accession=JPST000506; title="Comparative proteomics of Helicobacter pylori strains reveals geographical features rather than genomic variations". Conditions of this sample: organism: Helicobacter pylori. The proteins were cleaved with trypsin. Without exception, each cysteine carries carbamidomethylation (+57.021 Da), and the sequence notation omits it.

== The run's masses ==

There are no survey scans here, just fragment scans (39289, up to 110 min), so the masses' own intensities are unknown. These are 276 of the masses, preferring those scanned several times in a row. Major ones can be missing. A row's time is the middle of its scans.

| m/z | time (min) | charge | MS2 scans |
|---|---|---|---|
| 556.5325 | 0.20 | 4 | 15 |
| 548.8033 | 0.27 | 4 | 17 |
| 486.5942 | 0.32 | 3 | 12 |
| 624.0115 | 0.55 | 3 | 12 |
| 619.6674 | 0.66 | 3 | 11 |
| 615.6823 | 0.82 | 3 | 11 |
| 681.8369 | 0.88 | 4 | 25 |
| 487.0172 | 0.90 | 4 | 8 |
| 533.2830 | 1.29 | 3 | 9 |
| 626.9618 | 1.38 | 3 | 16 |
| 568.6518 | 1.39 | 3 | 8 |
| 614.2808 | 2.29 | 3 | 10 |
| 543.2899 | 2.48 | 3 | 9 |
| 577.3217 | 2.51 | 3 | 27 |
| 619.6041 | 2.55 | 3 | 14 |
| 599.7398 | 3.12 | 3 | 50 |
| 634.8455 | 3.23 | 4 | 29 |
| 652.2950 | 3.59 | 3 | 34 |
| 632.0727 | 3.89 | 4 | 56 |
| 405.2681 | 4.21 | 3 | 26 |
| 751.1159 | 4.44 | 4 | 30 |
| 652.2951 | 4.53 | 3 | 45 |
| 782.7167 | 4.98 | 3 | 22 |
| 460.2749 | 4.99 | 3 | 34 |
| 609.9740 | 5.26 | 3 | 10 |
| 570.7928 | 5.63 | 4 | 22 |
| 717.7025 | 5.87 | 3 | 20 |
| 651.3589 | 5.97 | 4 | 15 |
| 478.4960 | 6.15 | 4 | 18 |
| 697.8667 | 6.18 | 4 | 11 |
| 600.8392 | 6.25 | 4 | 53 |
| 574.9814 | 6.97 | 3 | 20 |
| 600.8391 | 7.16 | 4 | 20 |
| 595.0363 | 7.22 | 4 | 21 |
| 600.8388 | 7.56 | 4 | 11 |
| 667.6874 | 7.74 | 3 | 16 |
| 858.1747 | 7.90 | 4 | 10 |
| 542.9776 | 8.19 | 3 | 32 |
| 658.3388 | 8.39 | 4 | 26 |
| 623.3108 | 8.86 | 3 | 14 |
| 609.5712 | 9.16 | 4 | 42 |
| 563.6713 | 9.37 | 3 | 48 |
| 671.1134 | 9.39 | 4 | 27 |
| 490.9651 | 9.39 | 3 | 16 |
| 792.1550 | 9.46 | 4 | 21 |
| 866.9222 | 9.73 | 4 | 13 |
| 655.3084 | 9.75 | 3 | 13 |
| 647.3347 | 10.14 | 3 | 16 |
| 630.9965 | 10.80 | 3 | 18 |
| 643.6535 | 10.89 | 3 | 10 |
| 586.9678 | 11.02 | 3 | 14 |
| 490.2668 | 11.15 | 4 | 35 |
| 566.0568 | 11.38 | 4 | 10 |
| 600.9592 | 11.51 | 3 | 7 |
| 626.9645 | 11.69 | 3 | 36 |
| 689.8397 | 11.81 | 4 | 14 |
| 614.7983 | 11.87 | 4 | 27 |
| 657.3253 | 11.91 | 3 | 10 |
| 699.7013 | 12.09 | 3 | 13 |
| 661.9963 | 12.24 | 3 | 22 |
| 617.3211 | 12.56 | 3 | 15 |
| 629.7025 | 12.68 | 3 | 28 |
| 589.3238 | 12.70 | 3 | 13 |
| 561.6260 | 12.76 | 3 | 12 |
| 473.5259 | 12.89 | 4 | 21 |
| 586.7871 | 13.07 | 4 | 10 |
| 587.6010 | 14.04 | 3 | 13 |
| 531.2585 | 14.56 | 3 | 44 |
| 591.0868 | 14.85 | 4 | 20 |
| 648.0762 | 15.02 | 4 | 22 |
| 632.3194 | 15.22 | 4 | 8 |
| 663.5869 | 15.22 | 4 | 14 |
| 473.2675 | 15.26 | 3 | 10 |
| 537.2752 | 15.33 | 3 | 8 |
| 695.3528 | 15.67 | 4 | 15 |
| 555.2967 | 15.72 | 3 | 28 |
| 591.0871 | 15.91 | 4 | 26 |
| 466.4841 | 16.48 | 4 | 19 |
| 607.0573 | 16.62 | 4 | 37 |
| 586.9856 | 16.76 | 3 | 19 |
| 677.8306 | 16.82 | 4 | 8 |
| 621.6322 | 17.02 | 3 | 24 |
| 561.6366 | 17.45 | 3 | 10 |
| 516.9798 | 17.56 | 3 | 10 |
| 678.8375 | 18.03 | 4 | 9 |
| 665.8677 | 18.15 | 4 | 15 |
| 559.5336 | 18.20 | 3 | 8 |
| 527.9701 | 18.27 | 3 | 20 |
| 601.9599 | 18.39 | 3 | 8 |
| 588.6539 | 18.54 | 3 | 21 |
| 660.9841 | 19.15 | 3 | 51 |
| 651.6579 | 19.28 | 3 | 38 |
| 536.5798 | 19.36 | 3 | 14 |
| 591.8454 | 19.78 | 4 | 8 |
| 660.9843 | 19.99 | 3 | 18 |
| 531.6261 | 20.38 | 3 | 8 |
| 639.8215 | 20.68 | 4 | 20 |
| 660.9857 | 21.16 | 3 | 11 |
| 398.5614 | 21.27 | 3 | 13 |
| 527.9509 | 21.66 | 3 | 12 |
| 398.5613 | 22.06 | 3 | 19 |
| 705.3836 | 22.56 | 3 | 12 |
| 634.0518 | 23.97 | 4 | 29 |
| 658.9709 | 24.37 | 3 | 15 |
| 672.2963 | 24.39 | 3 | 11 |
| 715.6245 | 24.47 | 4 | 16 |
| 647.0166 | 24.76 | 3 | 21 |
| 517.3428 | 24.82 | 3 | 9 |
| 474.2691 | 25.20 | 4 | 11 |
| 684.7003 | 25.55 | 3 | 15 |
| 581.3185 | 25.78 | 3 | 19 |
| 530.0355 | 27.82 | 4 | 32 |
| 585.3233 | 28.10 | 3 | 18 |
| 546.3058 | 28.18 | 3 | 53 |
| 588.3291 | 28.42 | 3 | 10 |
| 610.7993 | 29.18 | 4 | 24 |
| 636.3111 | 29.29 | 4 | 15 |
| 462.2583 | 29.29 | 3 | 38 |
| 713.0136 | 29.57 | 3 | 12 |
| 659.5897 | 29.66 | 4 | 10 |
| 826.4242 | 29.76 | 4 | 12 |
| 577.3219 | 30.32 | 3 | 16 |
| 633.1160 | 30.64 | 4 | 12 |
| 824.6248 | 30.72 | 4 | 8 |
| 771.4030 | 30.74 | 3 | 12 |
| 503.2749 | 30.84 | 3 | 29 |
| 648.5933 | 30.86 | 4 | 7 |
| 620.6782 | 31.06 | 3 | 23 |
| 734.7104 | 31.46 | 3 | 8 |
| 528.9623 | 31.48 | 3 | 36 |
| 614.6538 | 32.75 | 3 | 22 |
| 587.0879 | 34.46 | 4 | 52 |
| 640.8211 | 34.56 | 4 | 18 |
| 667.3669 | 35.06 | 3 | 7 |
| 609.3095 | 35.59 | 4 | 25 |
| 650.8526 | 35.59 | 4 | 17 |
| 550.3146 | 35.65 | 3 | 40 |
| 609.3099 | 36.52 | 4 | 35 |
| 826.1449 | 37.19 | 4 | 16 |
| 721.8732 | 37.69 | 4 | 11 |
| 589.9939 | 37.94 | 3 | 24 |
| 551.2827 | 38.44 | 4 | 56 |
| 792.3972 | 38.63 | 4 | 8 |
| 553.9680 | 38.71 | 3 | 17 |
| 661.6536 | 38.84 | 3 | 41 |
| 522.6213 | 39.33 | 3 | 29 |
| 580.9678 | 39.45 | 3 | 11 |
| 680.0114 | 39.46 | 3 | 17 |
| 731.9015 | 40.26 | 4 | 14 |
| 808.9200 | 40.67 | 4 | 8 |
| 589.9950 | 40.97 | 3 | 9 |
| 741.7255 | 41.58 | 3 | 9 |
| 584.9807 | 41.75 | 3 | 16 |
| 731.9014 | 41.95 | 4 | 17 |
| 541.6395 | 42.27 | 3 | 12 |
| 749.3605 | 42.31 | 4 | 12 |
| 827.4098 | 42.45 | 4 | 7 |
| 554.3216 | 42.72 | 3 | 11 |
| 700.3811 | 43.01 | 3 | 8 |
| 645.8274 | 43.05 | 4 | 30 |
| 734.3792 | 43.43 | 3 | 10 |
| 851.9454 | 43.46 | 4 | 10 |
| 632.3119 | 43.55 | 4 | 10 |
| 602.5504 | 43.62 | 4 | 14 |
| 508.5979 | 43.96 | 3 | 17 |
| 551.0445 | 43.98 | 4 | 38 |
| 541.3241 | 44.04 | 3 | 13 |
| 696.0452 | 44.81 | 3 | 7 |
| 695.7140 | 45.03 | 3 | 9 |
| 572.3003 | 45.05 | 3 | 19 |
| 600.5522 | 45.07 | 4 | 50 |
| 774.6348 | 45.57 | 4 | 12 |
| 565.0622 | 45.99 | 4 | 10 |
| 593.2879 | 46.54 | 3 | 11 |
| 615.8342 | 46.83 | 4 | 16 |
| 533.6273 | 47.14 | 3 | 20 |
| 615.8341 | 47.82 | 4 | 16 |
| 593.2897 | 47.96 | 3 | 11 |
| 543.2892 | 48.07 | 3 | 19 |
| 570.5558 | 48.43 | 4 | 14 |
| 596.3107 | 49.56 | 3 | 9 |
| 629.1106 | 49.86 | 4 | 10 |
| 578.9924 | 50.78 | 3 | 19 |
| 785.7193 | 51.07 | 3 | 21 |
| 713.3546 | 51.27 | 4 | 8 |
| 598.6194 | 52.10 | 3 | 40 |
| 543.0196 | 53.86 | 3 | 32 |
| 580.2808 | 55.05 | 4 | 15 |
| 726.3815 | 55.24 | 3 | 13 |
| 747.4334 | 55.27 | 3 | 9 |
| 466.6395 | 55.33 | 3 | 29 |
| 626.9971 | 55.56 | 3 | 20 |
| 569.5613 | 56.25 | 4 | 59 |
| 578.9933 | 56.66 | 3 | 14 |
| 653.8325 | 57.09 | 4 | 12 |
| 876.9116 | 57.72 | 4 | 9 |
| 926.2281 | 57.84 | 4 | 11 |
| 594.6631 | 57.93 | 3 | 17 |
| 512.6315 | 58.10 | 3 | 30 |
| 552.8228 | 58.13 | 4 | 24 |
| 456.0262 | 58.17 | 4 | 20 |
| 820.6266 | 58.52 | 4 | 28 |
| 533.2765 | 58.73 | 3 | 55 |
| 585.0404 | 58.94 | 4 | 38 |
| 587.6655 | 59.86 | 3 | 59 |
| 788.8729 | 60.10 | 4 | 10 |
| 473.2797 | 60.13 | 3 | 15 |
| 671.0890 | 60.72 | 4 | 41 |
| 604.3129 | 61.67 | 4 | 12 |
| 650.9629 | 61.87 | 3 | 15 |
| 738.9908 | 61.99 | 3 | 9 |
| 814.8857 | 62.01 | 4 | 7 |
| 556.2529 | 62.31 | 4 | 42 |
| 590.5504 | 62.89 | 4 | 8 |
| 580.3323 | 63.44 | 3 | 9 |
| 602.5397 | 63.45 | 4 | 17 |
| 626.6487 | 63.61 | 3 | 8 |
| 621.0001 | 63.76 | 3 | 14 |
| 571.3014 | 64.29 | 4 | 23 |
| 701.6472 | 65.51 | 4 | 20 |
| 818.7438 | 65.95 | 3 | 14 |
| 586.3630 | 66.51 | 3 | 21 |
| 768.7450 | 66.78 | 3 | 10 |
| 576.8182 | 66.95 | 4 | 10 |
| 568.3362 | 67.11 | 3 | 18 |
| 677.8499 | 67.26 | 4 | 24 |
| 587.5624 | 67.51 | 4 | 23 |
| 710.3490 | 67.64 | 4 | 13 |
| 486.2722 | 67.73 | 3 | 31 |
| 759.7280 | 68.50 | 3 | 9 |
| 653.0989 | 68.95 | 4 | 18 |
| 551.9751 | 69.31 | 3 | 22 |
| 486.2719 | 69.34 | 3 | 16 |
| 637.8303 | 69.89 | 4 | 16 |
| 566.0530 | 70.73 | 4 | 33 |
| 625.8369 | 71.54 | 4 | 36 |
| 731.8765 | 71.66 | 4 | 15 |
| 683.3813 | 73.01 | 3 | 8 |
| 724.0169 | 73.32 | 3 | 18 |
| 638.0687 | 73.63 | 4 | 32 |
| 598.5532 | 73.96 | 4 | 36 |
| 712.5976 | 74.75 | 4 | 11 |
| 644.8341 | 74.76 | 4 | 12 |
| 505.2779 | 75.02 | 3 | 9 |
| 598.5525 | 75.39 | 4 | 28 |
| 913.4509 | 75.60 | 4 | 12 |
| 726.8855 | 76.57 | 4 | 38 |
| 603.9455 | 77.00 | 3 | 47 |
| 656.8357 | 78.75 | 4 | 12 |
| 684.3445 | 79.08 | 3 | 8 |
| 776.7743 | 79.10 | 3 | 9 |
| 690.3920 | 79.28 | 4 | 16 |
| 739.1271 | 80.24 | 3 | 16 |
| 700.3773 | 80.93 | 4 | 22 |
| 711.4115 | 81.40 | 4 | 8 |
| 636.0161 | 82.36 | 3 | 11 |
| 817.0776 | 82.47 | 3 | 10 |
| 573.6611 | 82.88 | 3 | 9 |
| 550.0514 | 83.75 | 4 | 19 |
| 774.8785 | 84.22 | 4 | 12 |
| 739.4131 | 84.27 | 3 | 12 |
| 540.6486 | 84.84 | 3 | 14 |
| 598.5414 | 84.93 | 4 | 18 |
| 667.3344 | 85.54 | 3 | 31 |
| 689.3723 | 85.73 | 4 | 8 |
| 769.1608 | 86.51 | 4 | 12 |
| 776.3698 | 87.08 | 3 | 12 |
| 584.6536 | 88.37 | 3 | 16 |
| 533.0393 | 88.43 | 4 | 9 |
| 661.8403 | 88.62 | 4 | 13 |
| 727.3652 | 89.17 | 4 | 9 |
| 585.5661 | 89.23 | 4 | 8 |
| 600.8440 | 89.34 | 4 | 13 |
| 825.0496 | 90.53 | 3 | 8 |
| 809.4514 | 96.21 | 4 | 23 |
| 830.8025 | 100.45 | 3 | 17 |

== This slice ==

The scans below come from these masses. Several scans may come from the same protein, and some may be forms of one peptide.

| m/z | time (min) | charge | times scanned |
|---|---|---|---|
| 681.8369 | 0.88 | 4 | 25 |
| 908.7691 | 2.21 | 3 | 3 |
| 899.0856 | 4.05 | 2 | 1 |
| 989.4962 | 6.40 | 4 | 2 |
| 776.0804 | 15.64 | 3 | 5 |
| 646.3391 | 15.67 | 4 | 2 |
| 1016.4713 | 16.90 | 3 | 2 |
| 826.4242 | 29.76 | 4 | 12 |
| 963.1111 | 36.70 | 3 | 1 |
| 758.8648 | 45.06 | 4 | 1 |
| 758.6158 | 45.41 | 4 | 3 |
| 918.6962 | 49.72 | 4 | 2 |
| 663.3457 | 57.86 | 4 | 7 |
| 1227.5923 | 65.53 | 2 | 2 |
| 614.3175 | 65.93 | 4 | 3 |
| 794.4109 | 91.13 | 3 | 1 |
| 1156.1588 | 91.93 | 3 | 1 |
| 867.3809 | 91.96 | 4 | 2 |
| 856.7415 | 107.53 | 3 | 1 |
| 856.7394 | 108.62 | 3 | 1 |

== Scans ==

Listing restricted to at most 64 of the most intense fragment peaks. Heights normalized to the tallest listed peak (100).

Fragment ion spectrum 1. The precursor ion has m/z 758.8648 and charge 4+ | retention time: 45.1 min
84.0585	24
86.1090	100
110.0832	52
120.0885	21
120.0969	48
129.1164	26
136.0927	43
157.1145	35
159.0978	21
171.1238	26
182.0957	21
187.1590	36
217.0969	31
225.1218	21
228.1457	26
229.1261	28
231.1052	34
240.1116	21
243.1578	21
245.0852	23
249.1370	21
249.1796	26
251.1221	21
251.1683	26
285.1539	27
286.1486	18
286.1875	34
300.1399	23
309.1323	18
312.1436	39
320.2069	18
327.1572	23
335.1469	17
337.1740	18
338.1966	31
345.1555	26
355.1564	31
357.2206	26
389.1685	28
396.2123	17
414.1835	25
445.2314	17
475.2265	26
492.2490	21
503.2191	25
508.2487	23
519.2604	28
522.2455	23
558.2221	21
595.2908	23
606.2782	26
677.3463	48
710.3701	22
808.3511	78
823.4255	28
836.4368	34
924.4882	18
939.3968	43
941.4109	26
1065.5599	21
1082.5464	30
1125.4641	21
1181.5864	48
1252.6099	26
ID: GVELSSHLTSAVALIGDEQNAMMANWMR via the M+1 peak, strong
Ions assigned: 129.1164 imm(R) | 286.1486 b3 | 475.2265 y3-17 | 492.2490 y3 | 606.2782 y4 | 710.3701 b7 | 808.3511 y6 | 823.4255 b8 | 924.4882 b9 | 939.3968 y7 | 1082.5464 b11 | 1181.5864 b12 | 1252.6099 b13

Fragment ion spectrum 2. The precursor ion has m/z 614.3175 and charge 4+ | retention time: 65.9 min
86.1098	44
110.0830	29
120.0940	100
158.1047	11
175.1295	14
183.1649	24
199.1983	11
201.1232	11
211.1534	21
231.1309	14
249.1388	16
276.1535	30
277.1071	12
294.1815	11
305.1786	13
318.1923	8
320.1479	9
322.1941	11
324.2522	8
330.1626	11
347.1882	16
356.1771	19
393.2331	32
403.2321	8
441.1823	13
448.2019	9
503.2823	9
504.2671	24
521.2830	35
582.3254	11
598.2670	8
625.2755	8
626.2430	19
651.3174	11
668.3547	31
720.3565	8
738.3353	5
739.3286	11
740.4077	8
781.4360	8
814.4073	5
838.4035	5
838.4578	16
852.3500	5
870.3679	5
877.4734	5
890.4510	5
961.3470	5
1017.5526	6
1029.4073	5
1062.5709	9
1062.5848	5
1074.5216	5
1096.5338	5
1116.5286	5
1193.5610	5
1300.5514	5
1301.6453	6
ID: EFPLILSSEHANMFGIFQAFR, strong
Ions assigned: 322.1941 y2 | 393.2331 y3 | 504.2671 y4-17 | 521.2830 y4 | 582.3254 b5-18 | 651.3174 y11^2+ | 668.3547 y5 | 781.4360 y6 | 838.4578 y7 | 1301.6453 y11

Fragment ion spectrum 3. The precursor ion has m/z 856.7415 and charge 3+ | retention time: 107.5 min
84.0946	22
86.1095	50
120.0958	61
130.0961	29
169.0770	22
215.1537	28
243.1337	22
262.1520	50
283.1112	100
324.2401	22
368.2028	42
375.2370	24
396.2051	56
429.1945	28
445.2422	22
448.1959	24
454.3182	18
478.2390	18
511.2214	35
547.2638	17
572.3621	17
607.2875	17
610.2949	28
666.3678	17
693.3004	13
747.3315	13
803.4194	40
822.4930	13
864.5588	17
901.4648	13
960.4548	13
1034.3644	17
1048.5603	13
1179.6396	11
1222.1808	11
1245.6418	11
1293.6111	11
ID: [Gln->pyro-Glu]-QGNLDVELEFFQTNFEGEIIDK, strong
Ions assigned: 262.1520 y2 | 283.1112 b3 | 368.2028 a4 | 375.2370 y3 | 396.2051 b4 | 448.1959 internal NFEG | 511.2214 b5 | 610.2949 b6 | 803.4194 y7 | 1293.6111 y11

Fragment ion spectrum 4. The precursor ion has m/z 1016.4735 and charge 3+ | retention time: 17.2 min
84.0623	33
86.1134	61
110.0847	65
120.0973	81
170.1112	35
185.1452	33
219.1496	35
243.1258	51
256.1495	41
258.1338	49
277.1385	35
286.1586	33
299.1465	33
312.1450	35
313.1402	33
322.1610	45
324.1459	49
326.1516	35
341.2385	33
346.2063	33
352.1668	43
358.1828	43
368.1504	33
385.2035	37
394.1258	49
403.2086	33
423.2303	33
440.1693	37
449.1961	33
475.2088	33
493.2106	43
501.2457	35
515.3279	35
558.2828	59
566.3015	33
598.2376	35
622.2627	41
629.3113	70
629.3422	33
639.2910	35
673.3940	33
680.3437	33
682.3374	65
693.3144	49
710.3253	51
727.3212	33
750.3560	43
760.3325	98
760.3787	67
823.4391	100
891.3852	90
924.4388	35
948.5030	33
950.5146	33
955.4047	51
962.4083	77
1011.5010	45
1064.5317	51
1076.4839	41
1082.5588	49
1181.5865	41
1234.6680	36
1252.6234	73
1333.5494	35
ID: GVELSSHLTSAVALIGDEQNAMMANWM[Oxidation]R, strong
Ions assigned: 322.1610 y2 | 403.2086 b8-18^2+ | 558.2828 y4-64 | 622.2627 y4 | 629.3113 y5-64 | 693.3144 y5 | 710.3253 b7 | 823.4391 b8 | 891.3852 y7-64 | 955.4047 y7 | 1011.5010 b10 | 1064.5317 b11-18 | 1076.4839 y9-64 | 1082.5588 b11 | 1181.5865 b12 | 1234.6680 b13-18 | 1252.6234 b13

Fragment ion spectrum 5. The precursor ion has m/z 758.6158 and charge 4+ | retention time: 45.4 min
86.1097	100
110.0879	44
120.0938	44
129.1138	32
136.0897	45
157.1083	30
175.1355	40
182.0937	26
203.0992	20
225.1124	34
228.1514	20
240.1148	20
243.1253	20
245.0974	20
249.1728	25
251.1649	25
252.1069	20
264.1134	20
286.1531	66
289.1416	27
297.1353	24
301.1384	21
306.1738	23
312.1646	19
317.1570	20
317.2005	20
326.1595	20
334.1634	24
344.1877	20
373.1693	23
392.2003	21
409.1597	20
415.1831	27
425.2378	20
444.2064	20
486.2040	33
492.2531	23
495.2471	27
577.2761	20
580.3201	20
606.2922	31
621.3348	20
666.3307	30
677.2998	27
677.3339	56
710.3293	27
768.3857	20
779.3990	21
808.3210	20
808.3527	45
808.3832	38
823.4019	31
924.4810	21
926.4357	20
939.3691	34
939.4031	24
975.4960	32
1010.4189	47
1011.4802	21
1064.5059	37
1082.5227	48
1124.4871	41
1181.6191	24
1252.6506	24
Compared with scan 4, this peptide measures about 15.96 Da lighter. Shared peaks include that scan's b7, b10 and b13. Moved by the same mass: scan 4's y4 to 606.2922, y5 to 677.3339.
ID: GVELSSHLTSAVALIGDEQNAMMANWMR, very strong
Ions assigned: 129.1138 imm(R) | 157.1083 y1-18 | 289.1416 y2-17 | 415.1831 internal IGDE | 492.2531 y3 | 606.2922 y4 | 677.3339 y5 | 710.3293 b7 | 808.3527 y6 | 823.4019 b8 | 924.4810 b9 | 939.4031 y7 | 1010.4189 y8 | 1011.4802 b10 | 1064.5059 b11-18 | 1082.5227 b11 | 1124.4871 y9 | 1181.6191 b12 | 1252.6506 b13

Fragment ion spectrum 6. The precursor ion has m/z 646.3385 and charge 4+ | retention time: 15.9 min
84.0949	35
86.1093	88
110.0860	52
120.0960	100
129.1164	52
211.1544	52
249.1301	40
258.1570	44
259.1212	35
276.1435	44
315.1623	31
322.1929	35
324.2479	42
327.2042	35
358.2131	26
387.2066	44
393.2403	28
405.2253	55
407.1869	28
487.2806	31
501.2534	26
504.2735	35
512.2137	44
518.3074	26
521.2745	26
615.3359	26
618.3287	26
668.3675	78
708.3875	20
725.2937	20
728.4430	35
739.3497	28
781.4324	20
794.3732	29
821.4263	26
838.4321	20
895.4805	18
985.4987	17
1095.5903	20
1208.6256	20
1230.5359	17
Compared with scan 2, this peptide measures about 128.08 Da heavier. The peaks in common include scan 2's y2, y4, y5 and y6.
ID: KEFPLILSSEHANMFGIFQAFR, strong
Ions assigned: 129.1164 imm(R) | 322.1929 y2 | 358.2131 internal FPL | 387.2066 b3-18 | 405.2253 b3 | 504.2735 y4-17 | 521.2745 y4 | 615.3359 b5 | 668.3675 y5 | 728.4430 b6 | 781.4324 y6 | 821.4263 y7-17 | 838.4321 y7 | 985.4987 y8 | 1095.5903 b19^2+

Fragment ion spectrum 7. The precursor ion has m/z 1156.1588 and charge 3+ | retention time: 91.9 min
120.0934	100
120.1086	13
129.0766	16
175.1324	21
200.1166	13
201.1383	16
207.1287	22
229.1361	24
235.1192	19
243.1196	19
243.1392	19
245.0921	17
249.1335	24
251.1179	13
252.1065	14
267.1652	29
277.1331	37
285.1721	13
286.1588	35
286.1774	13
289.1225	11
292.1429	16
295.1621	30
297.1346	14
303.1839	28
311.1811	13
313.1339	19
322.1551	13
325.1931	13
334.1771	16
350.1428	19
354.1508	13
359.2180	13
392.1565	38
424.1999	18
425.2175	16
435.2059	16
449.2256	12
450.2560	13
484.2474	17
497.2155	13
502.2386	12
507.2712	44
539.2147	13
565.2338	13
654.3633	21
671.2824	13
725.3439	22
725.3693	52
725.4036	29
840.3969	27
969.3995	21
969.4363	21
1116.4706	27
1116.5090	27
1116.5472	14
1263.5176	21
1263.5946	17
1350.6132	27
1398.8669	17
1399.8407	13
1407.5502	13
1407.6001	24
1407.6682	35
ID: GLNQAGTSQSDFSDFFEDLGSFFEDAFGFGAR, strong
Ions assigned: 229.1361 y2-17 | 286.1588 y3-17 | 303.1839 y3 | 450.2560 y4 | 484.2474 b5 | 507.2712 y5 | 539.2147 internal DFFE | 725.3693 y7 | 840.3969 y8 | 969.4363 y9 | 1116.5090 y10 | 1263.5946 y11 | 1350.6132 y12 | 1407.6001 y13

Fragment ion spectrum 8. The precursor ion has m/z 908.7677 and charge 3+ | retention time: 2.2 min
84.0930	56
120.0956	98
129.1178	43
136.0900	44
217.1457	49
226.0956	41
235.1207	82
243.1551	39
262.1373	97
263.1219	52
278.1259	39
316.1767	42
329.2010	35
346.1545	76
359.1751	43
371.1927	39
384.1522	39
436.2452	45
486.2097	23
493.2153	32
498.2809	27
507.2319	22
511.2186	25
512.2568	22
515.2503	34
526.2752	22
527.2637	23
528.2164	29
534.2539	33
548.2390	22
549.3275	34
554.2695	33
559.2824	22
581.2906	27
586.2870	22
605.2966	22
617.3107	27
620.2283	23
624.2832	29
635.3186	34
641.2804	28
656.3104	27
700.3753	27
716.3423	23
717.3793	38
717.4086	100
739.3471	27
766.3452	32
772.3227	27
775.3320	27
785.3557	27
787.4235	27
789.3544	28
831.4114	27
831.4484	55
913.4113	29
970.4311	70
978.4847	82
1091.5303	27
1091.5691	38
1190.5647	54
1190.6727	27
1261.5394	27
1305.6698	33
ID: KGSQSFMFGYGAGTDVLFNPAIFNR, very strong
Ions assigned: 359.1751 internal FNP | 436.2452 y3 | 549.3275 y4 | 617.3107 b6-18 | 635.3186 b6 | 700.3753 y6-17 | 717.4086 y6 | 766.3452 b7 | 787.4235 y15-18^2+ | 831.4484 y7 | 913.4113 b8 | 970.4311 b9 | 978.4847 y8 | 1091.5691 y9 | 1190.5647 b11 | 1190.6727 y10 | 1261.5394 b12 | 1305.6698 y11

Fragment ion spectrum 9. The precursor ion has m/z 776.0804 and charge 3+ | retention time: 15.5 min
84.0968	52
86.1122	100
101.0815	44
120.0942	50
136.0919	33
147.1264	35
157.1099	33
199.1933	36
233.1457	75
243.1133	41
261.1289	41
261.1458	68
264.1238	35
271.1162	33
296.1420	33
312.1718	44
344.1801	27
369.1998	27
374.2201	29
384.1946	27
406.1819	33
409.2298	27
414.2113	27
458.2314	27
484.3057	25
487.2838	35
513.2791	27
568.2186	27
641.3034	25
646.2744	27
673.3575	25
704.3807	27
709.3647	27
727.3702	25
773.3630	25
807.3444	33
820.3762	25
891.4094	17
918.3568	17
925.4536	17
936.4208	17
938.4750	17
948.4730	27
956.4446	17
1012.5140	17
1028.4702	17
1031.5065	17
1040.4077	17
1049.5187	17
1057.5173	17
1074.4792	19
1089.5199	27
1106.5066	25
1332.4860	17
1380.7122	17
ID: none found

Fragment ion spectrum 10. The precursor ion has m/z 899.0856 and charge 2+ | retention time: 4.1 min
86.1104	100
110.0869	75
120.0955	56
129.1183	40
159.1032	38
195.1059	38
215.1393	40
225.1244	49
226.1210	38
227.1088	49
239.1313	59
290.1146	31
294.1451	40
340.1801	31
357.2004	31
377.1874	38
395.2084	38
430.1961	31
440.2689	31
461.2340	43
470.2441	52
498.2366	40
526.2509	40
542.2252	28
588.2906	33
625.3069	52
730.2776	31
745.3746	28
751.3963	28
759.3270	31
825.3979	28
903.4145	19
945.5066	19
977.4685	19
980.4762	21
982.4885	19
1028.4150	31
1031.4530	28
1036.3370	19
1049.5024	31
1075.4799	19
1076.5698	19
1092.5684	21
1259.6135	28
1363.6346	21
ID: unknown

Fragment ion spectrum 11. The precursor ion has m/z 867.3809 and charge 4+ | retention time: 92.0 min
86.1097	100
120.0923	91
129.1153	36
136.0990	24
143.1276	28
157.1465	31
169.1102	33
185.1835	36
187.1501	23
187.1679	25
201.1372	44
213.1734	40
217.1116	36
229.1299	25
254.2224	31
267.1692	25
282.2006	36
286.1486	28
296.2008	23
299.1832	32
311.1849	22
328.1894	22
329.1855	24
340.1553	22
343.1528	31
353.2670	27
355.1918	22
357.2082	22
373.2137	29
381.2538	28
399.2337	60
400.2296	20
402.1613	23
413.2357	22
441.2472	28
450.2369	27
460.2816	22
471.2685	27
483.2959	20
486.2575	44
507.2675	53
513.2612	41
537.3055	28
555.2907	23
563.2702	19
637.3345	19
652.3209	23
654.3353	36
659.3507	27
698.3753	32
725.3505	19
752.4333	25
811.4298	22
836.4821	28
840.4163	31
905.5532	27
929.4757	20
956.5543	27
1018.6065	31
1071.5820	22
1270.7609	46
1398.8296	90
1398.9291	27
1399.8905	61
ID: GLNQAGTSQSDFSDFFEDLGSFFEDAFGFGAR, weak
Ions assigned: 129.1153 imm(R) | 217.1116 y4-17^2+ | 229.1299 y2-17 | 286.1486 y3-17 | 450.2369 y4 | 507.2675 y5 | 637.3345 y6-17 | 654.3353 y6 | 725.3505 y7 | 840.4163 y8

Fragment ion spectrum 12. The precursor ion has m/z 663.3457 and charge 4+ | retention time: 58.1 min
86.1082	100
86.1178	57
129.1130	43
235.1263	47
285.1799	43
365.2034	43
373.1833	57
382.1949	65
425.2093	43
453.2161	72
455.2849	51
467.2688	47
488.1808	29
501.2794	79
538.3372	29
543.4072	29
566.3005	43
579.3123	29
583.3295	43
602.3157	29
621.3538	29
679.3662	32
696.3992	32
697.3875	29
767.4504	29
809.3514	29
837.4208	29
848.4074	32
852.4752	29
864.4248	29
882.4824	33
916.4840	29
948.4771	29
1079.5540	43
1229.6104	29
ID: AGGLGNLIADMLGSDSVIGGHLTPEQK, strong
Ions assigned: 365.2034 internal IGGH | 373.1833 internal LGSD | 453.2161 b6-17 | 501.2794 y4 | 566.3005 b7-17 | 583.3295 b7 | 602.3157 y5 | 679.3662 b8-17 | 696.3992 b8 | 697.3875 y6-18 | 767.4504 b9 | 852.4752 y7 | 864.4248 b10-18 | 882.4824 b10 | 948.4771 y9-18 | 1079.5540 y10

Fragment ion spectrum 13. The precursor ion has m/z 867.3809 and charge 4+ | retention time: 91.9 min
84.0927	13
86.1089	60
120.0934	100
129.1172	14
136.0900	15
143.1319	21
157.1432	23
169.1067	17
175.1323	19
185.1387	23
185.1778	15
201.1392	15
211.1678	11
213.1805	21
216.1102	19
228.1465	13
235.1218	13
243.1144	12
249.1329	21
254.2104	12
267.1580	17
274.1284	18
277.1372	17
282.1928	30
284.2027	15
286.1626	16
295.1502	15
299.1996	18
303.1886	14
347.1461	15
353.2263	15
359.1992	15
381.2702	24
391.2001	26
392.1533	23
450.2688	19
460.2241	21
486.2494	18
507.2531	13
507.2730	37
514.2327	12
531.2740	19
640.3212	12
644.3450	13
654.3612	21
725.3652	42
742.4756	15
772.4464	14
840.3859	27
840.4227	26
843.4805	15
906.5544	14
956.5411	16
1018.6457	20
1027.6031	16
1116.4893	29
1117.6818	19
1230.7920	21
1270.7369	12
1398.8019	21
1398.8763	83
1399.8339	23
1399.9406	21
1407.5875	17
Same neutral mass as scan 7, at another charge and at about the same time. Shared peaks include that scan's y3, y5, y7, y8, y10 and y13.
ID: GLNQAGTSQSDFSDFFEDLGSFFEDAFGFGAR, weak
Ions assigned: 228.1465 y2-18 | 303.1886 y3 | 507.2730 y5 | 654.3612 y6 | 725.3652 y7 | 840.3859 y8 | 1116.4893 y10 | 1407.5875 y13

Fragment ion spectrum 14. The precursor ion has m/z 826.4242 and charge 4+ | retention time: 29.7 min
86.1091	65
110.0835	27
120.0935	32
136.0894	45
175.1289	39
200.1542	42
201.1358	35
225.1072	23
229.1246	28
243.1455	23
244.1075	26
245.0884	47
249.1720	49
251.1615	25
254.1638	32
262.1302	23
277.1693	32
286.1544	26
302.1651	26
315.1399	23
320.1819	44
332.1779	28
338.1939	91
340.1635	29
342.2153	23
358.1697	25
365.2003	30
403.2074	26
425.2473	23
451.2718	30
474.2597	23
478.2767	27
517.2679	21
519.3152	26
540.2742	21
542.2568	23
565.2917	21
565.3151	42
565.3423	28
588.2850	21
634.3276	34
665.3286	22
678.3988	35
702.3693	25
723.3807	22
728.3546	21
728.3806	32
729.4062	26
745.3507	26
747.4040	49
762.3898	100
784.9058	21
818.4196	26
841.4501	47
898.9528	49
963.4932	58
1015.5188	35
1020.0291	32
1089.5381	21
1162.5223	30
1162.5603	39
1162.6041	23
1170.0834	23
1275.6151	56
ID: LSHLSLNAKDANLEDLLYLFNRPAYANAR, strong
Ions assigned: 229.1246 y2-17 | 320.1819 b3-18 | 338.1939 b3 | 451.2718 b4 | 474.2597 b9-17^2+ | 540.2742 b10^2+ | 665.3286 y6 | 728.3806 y12^2+ | 745.3507 y7-17 | 747.4040 b7-18 | 762.3898 y7 | 784.9058 y13^2+ | 818.4196 b8-18 | 841.4501 y14^2+ | 898.9528 y15^2+ | 963.4932 y16^2+ | 1015.5188 y9-17 | 1020.0291 y17^2+ | 1162.5603 y10-17 | 1170.0834 y20^2+ | 1275.6151 y11-17

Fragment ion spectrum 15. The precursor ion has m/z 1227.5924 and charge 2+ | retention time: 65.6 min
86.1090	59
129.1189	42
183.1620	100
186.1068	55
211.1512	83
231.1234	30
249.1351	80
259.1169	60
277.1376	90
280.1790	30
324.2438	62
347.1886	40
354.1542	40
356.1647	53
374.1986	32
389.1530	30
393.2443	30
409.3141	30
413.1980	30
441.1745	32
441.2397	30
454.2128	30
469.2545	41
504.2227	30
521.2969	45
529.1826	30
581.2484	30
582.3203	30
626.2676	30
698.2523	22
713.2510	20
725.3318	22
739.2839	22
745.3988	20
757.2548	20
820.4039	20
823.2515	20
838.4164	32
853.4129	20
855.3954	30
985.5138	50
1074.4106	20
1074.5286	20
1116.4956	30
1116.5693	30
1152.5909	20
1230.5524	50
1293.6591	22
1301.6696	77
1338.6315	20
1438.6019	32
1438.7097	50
ID: EFPLILSSEHANMFGIFQAFR, strong
Ions assigned: 259.1169 b2-18 | 356.1647 b3-18 | 441.1745 internal SSEH | 469.2545 b4-18 | 521.2969 y4 | 582.3203 b5-18 | 985.5138 y8 | 1116.5693 y9 | 1301.6696 y11 | 1338.6315 b12 | 1438.7097 y12

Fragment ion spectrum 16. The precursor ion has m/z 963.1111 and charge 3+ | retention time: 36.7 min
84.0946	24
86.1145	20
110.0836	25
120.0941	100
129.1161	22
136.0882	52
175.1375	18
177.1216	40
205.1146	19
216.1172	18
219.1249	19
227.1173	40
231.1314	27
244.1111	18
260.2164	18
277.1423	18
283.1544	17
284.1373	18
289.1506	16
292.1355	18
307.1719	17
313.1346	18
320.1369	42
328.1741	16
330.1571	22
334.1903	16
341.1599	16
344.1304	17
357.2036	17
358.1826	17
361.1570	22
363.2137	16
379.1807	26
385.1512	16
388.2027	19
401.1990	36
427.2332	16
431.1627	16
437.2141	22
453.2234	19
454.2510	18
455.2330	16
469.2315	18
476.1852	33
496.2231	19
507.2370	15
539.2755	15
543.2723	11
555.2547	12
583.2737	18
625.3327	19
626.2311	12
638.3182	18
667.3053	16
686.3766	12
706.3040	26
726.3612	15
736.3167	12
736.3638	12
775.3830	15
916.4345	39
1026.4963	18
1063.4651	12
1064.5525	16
ID: GIISFVGSVPCYDCGECIAVCPVGALS, weak
Ions assigned: no ion series assigned

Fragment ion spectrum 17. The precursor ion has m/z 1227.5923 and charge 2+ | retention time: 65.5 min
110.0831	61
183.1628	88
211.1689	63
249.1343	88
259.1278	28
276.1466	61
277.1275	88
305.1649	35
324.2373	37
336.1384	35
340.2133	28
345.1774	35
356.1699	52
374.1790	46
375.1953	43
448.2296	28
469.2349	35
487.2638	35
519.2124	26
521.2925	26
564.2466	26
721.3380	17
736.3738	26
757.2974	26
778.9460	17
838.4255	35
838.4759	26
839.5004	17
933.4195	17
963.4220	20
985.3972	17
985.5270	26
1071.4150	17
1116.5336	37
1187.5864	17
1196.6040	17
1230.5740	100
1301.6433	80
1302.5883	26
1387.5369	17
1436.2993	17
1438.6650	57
Same precursor as scan 15 and at about the same time. Recurring here: scan 15's y4, y8 and y11.
ID: EFPLILSSEHANMFGIFQAFR, very strong
Ions assigned: 249.1343 a2 | 277.1275 b2 | 305.1649 y2-17 | 336.1384 internal MFG | 356.1699 b3-18 | 374.1790 b3 | 469.2349 b4-18 | 487.2638 b4 | 521.2925 y4 | 838.4759 y7 | 985.5270 y8 | 1116.5336 y9 | 1230.5740 y10 | 1301.6433 y11 | 1438.6650 y12

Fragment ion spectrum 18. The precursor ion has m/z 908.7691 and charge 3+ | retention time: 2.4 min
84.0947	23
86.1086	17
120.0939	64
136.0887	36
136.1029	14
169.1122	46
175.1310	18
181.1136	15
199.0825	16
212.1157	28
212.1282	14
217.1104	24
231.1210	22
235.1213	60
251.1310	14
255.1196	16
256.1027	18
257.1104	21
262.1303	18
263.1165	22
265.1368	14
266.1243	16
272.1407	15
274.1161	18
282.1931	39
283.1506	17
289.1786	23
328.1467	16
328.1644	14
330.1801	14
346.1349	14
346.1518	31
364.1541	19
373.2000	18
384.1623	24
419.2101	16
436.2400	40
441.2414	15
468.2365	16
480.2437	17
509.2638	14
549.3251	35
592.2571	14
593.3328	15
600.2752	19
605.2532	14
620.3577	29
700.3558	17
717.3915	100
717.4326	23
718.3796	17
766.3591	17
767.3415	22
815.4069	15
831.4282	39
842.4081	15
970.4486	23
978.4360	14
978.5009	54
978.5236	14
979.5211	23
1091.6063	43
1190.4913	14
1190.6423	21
The same precursor as scan 8 and at about the same time. The peaks in common include that scan's b7, b9, y3, y4 and y6.
ID: KGSQSFMFGYGAGTDVLFNPAIFNR, strong
Ions assigned: 272.1407 y2-17 | 419.2101 y3-17 | 436.2400 y3 | 549.3251 y4 | 620.3577 y5 | 700.3558 y6-17 | 717.3915 y6 | 766.3591 b7 | 831.4282 y7 | 970.4486 b9 | 978.5236 y8 | 1091.6063 y9 | 1190.4913 b11 | 1190.6423 y10

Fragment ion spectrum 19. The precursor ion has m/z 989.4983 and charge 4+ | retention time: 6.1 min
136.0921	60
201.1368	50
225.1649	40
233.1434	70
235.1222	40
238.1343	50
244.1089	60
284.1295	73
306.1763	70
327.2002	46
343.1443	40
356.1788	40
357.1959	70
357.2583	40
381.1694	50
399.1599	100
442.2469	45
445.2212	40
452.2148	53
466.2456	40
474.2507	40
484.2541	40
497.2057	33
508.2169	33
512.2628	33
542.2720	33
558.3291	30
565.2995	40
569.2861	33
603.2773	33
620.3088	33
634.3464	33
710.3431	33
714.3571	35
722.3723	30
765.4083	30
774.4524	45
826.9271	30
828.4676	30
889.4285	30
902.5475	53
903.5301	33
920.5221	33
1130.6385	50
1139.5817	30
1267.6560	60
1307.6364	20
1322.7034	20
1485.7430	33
ID: not identified

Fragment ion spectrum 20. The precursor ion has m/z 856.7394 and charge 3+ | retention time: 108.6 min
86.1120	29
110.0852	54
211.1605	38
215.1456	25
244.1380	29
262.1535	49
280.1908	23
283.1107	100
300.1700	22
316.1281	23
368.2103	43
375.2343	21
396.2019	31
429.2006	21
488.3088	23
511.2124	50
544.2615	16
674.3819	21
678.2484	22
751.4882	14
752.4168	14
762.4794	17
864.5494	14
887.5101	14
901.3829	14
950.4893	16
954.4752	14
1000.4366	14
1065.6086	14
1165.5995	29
The same precursor as scan 3. Recurring here: that scan's b3, b4, b5, y2 and y3.
ID: [Gln->pyro-Glu]-QGNLDVELEFFQTNFEGEIIDK, strong
Ions assigned: 244.1380 y2-18 | 262.1535 y2 | 283.1107 b3 | 300.1700 y5-18^2+ | 375.2343 y3 | 396.2019 b4 | 429.2006 internal EGEI | 488.3088 y4 | 511.2124 b5 | 674.3819 y6 | 950.4893 y8 | 1165.5995 y10

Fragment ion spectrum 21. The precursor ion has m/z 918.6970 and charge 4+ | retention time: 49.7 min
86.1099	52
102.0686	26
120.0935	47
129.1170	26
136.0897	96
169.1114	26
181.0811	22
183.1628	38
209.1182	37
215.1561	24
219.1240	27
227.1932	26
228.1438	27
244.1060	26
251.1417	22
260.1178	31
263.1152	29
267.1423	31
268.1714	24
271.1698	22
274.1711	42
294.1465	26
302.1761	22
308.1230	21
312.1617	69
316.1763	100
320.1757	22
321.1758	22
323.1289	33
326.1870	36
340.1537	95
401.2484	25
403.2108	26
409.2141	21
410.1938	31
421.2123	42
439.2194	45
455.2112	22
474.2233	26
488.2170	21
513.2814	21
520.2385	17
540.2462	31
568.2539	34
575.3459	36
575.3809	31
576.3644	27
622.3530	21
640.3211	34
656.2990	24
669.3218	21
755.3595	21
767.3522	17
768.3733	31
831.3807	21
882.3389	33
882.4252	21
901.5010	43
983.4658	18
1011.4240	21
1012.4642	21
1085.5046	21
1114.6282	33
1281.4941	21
ID: unassigned

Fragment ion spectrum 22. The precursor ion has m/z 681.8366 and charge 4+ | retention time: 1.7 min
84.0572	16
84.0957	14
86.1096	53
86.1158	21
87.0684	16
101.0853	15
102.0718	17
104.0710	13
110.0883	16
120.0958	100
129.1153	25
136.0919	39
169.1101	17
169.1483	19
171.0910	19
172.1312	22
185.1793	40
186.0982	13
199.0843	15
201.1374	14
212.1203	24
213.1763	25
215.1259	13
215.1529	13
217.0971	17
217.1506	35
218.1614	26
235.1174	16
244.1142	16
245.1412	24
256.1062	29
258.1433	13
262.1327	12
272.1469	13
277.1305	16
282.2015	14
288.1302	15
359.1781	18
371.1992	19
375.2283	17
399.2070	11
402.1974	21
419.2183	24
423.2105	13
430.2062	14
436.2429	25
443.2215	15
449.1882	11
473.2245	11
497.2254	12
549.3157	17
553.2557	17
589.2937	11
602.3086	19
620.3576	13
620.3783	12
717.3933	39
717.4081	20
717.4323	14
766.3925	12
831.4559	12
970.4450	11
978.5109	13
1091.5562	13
The same neutral mass as scan 18, in a different charge state. The peaks in common include scan 18's b9, y3, y4, y5, y6 and y8.
ID: KGSQSFMFGYGAGTDVLFNPAIFNR, strong
Ions assigned: 129.1153 imm(R) | 419.2183 y3-17 | 436.2429 y3 | 549.3157 y4 | 620.3576 y5 | 717.4081 y6 | 831.4559 y7 | 970.4450 b9 | 978.5109 y8

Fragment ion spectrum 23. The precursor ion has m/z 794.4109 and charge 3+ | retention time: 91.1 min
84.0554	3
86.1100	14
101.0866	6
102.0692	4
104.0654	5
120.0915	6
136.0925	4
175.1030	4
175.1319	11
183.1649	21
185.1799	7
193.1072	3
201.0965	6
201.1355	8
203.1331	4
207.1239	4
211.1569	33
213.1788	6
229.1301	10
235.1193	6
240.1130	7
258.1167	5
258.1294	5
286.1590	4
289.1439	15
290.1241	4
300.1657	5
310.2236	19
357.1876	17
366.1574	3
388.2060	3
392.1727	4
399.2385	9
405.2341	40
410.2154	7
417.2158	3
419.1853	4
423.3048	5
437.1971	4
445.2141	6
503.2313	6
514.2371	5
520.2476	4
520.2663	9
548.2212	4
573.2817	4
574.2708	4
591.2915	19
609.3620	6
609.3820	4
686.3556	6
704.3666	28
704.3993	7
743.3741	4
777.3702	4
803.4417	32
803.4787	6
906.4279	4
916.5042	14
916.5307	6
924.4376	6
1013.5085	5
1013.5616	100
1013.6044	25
ID: VEQIGYSFMAEIPLVIADVMR, very strong
Ions assigned: 289.1439 y2-17 | 357.1876 b3 | 388.2060 y3-17 | 405.2341 y3 | 445.2141 internal MAEI | 503.2313 y4-17 | 520.2476 y4 | 573.2817 y5-18 | 574.2708 y5-17 | 591.2915 y5 | 609.3620 internal PLVIAD | 686.3556 y6-18 | 704.3666 y6 | 777.3702 b7 | 803.4417 y7 | 906.4279 b8-18 | 916.5307 y8 | 924.4376 b8 | 1013.5616 y9

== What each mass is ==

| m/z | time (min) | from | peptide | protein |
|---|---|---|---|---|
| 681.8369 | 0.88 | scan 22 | KGSQSFMFGYGAGTDVLFNPAIFNR | Uncharacterized protein (A0A086RS75) |
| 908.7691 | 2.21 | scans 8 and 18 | KGSQSFMFGYGAGTDVLFNPAIFNR | Uncharacterized protein (A0A086RS75) |
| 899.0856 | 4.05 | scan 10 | unknown | - |
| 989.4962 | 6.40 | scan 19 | unknown | - |
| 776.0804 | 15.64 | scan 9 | unknown | - |
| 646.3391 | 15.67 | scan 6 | KEFPLILSSEHANMFGIFQAFR | Arginase (A0AB36KDH7) |
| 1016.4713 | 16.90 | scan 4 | GVELSSHLTSAVALIGDEQNAMMANWM[Oxidation]R | htpG |
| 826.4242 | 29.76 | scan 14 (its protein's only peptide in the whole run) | LSHLSLNAKDANLEDLLYLFNRPAYANAR | Outer membrane protein (A0ABD7CDV8) (rests on one peptide) |
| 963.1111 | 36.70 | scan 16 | GIISFVGSVPCYDCGECIAVCPVGALS (uncertain) | NADH-quinone oxidoreductase subunit G (A0A7K1P0K7), if the peptide is right |
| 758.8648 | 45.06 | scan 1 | GVELSSHLTSAVALIGDEQNAMMANWMR via the M+1 peak | htpG |
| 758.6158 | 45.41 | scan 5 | GVELSSHLTSAVALIGDEQNAMMANWMR | htpG |
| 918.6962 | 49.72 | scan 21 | unknown | - |
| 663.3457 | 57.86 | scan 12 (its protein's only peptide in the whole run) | AGGLGNLIADMLGSDSVIGGHLTPEQK | Vacuolating cytotoxin autotransporter (A0AAD1DFG1) (rests on one peptide) |
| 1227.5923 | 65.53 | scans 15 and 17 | EFPLILSSEHANMFGIFQAFR | Arginase (A0AB36KDH7) |
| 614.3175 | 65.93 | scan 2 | EFPLILSSEHANMFGIFQAFR | Arginase (A0AB36KDH7) |
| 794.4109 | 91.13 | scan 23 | VEQIGYSFMAEIPLVIADVMR | 2-oxoglutarate synthase subunit alpha (A0ABD7CBN9) |
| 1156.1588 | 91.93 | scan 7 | GLNQAGTSQSDFSDFFEDLGSFFEDAFGFGAR | a variant or close relative of dnaJ |
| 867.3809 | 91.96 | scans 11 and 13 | GLNQAGTSQSDFSDFFEDLGSFFEDAFGFGAR (uncertain) | a variant or close relative of dnaJ, if the peptide is right |
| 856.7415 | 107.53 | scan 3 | [Gln->pyro-Glu]-QGNLDVELEFFQTNFEGEIIDK | aroQ |
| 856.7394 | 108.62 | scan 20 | [Gln->pyro-Glu]-QGNLDVELEFFQTNFEGEIIDK | aroQ |

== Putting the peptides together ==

- Scans 2, 6, 15 and 17: 2 peptides of Arginase (B0X41_01800, A0AB36KDH7). These scans cover residues 81-102 of its 322 residues.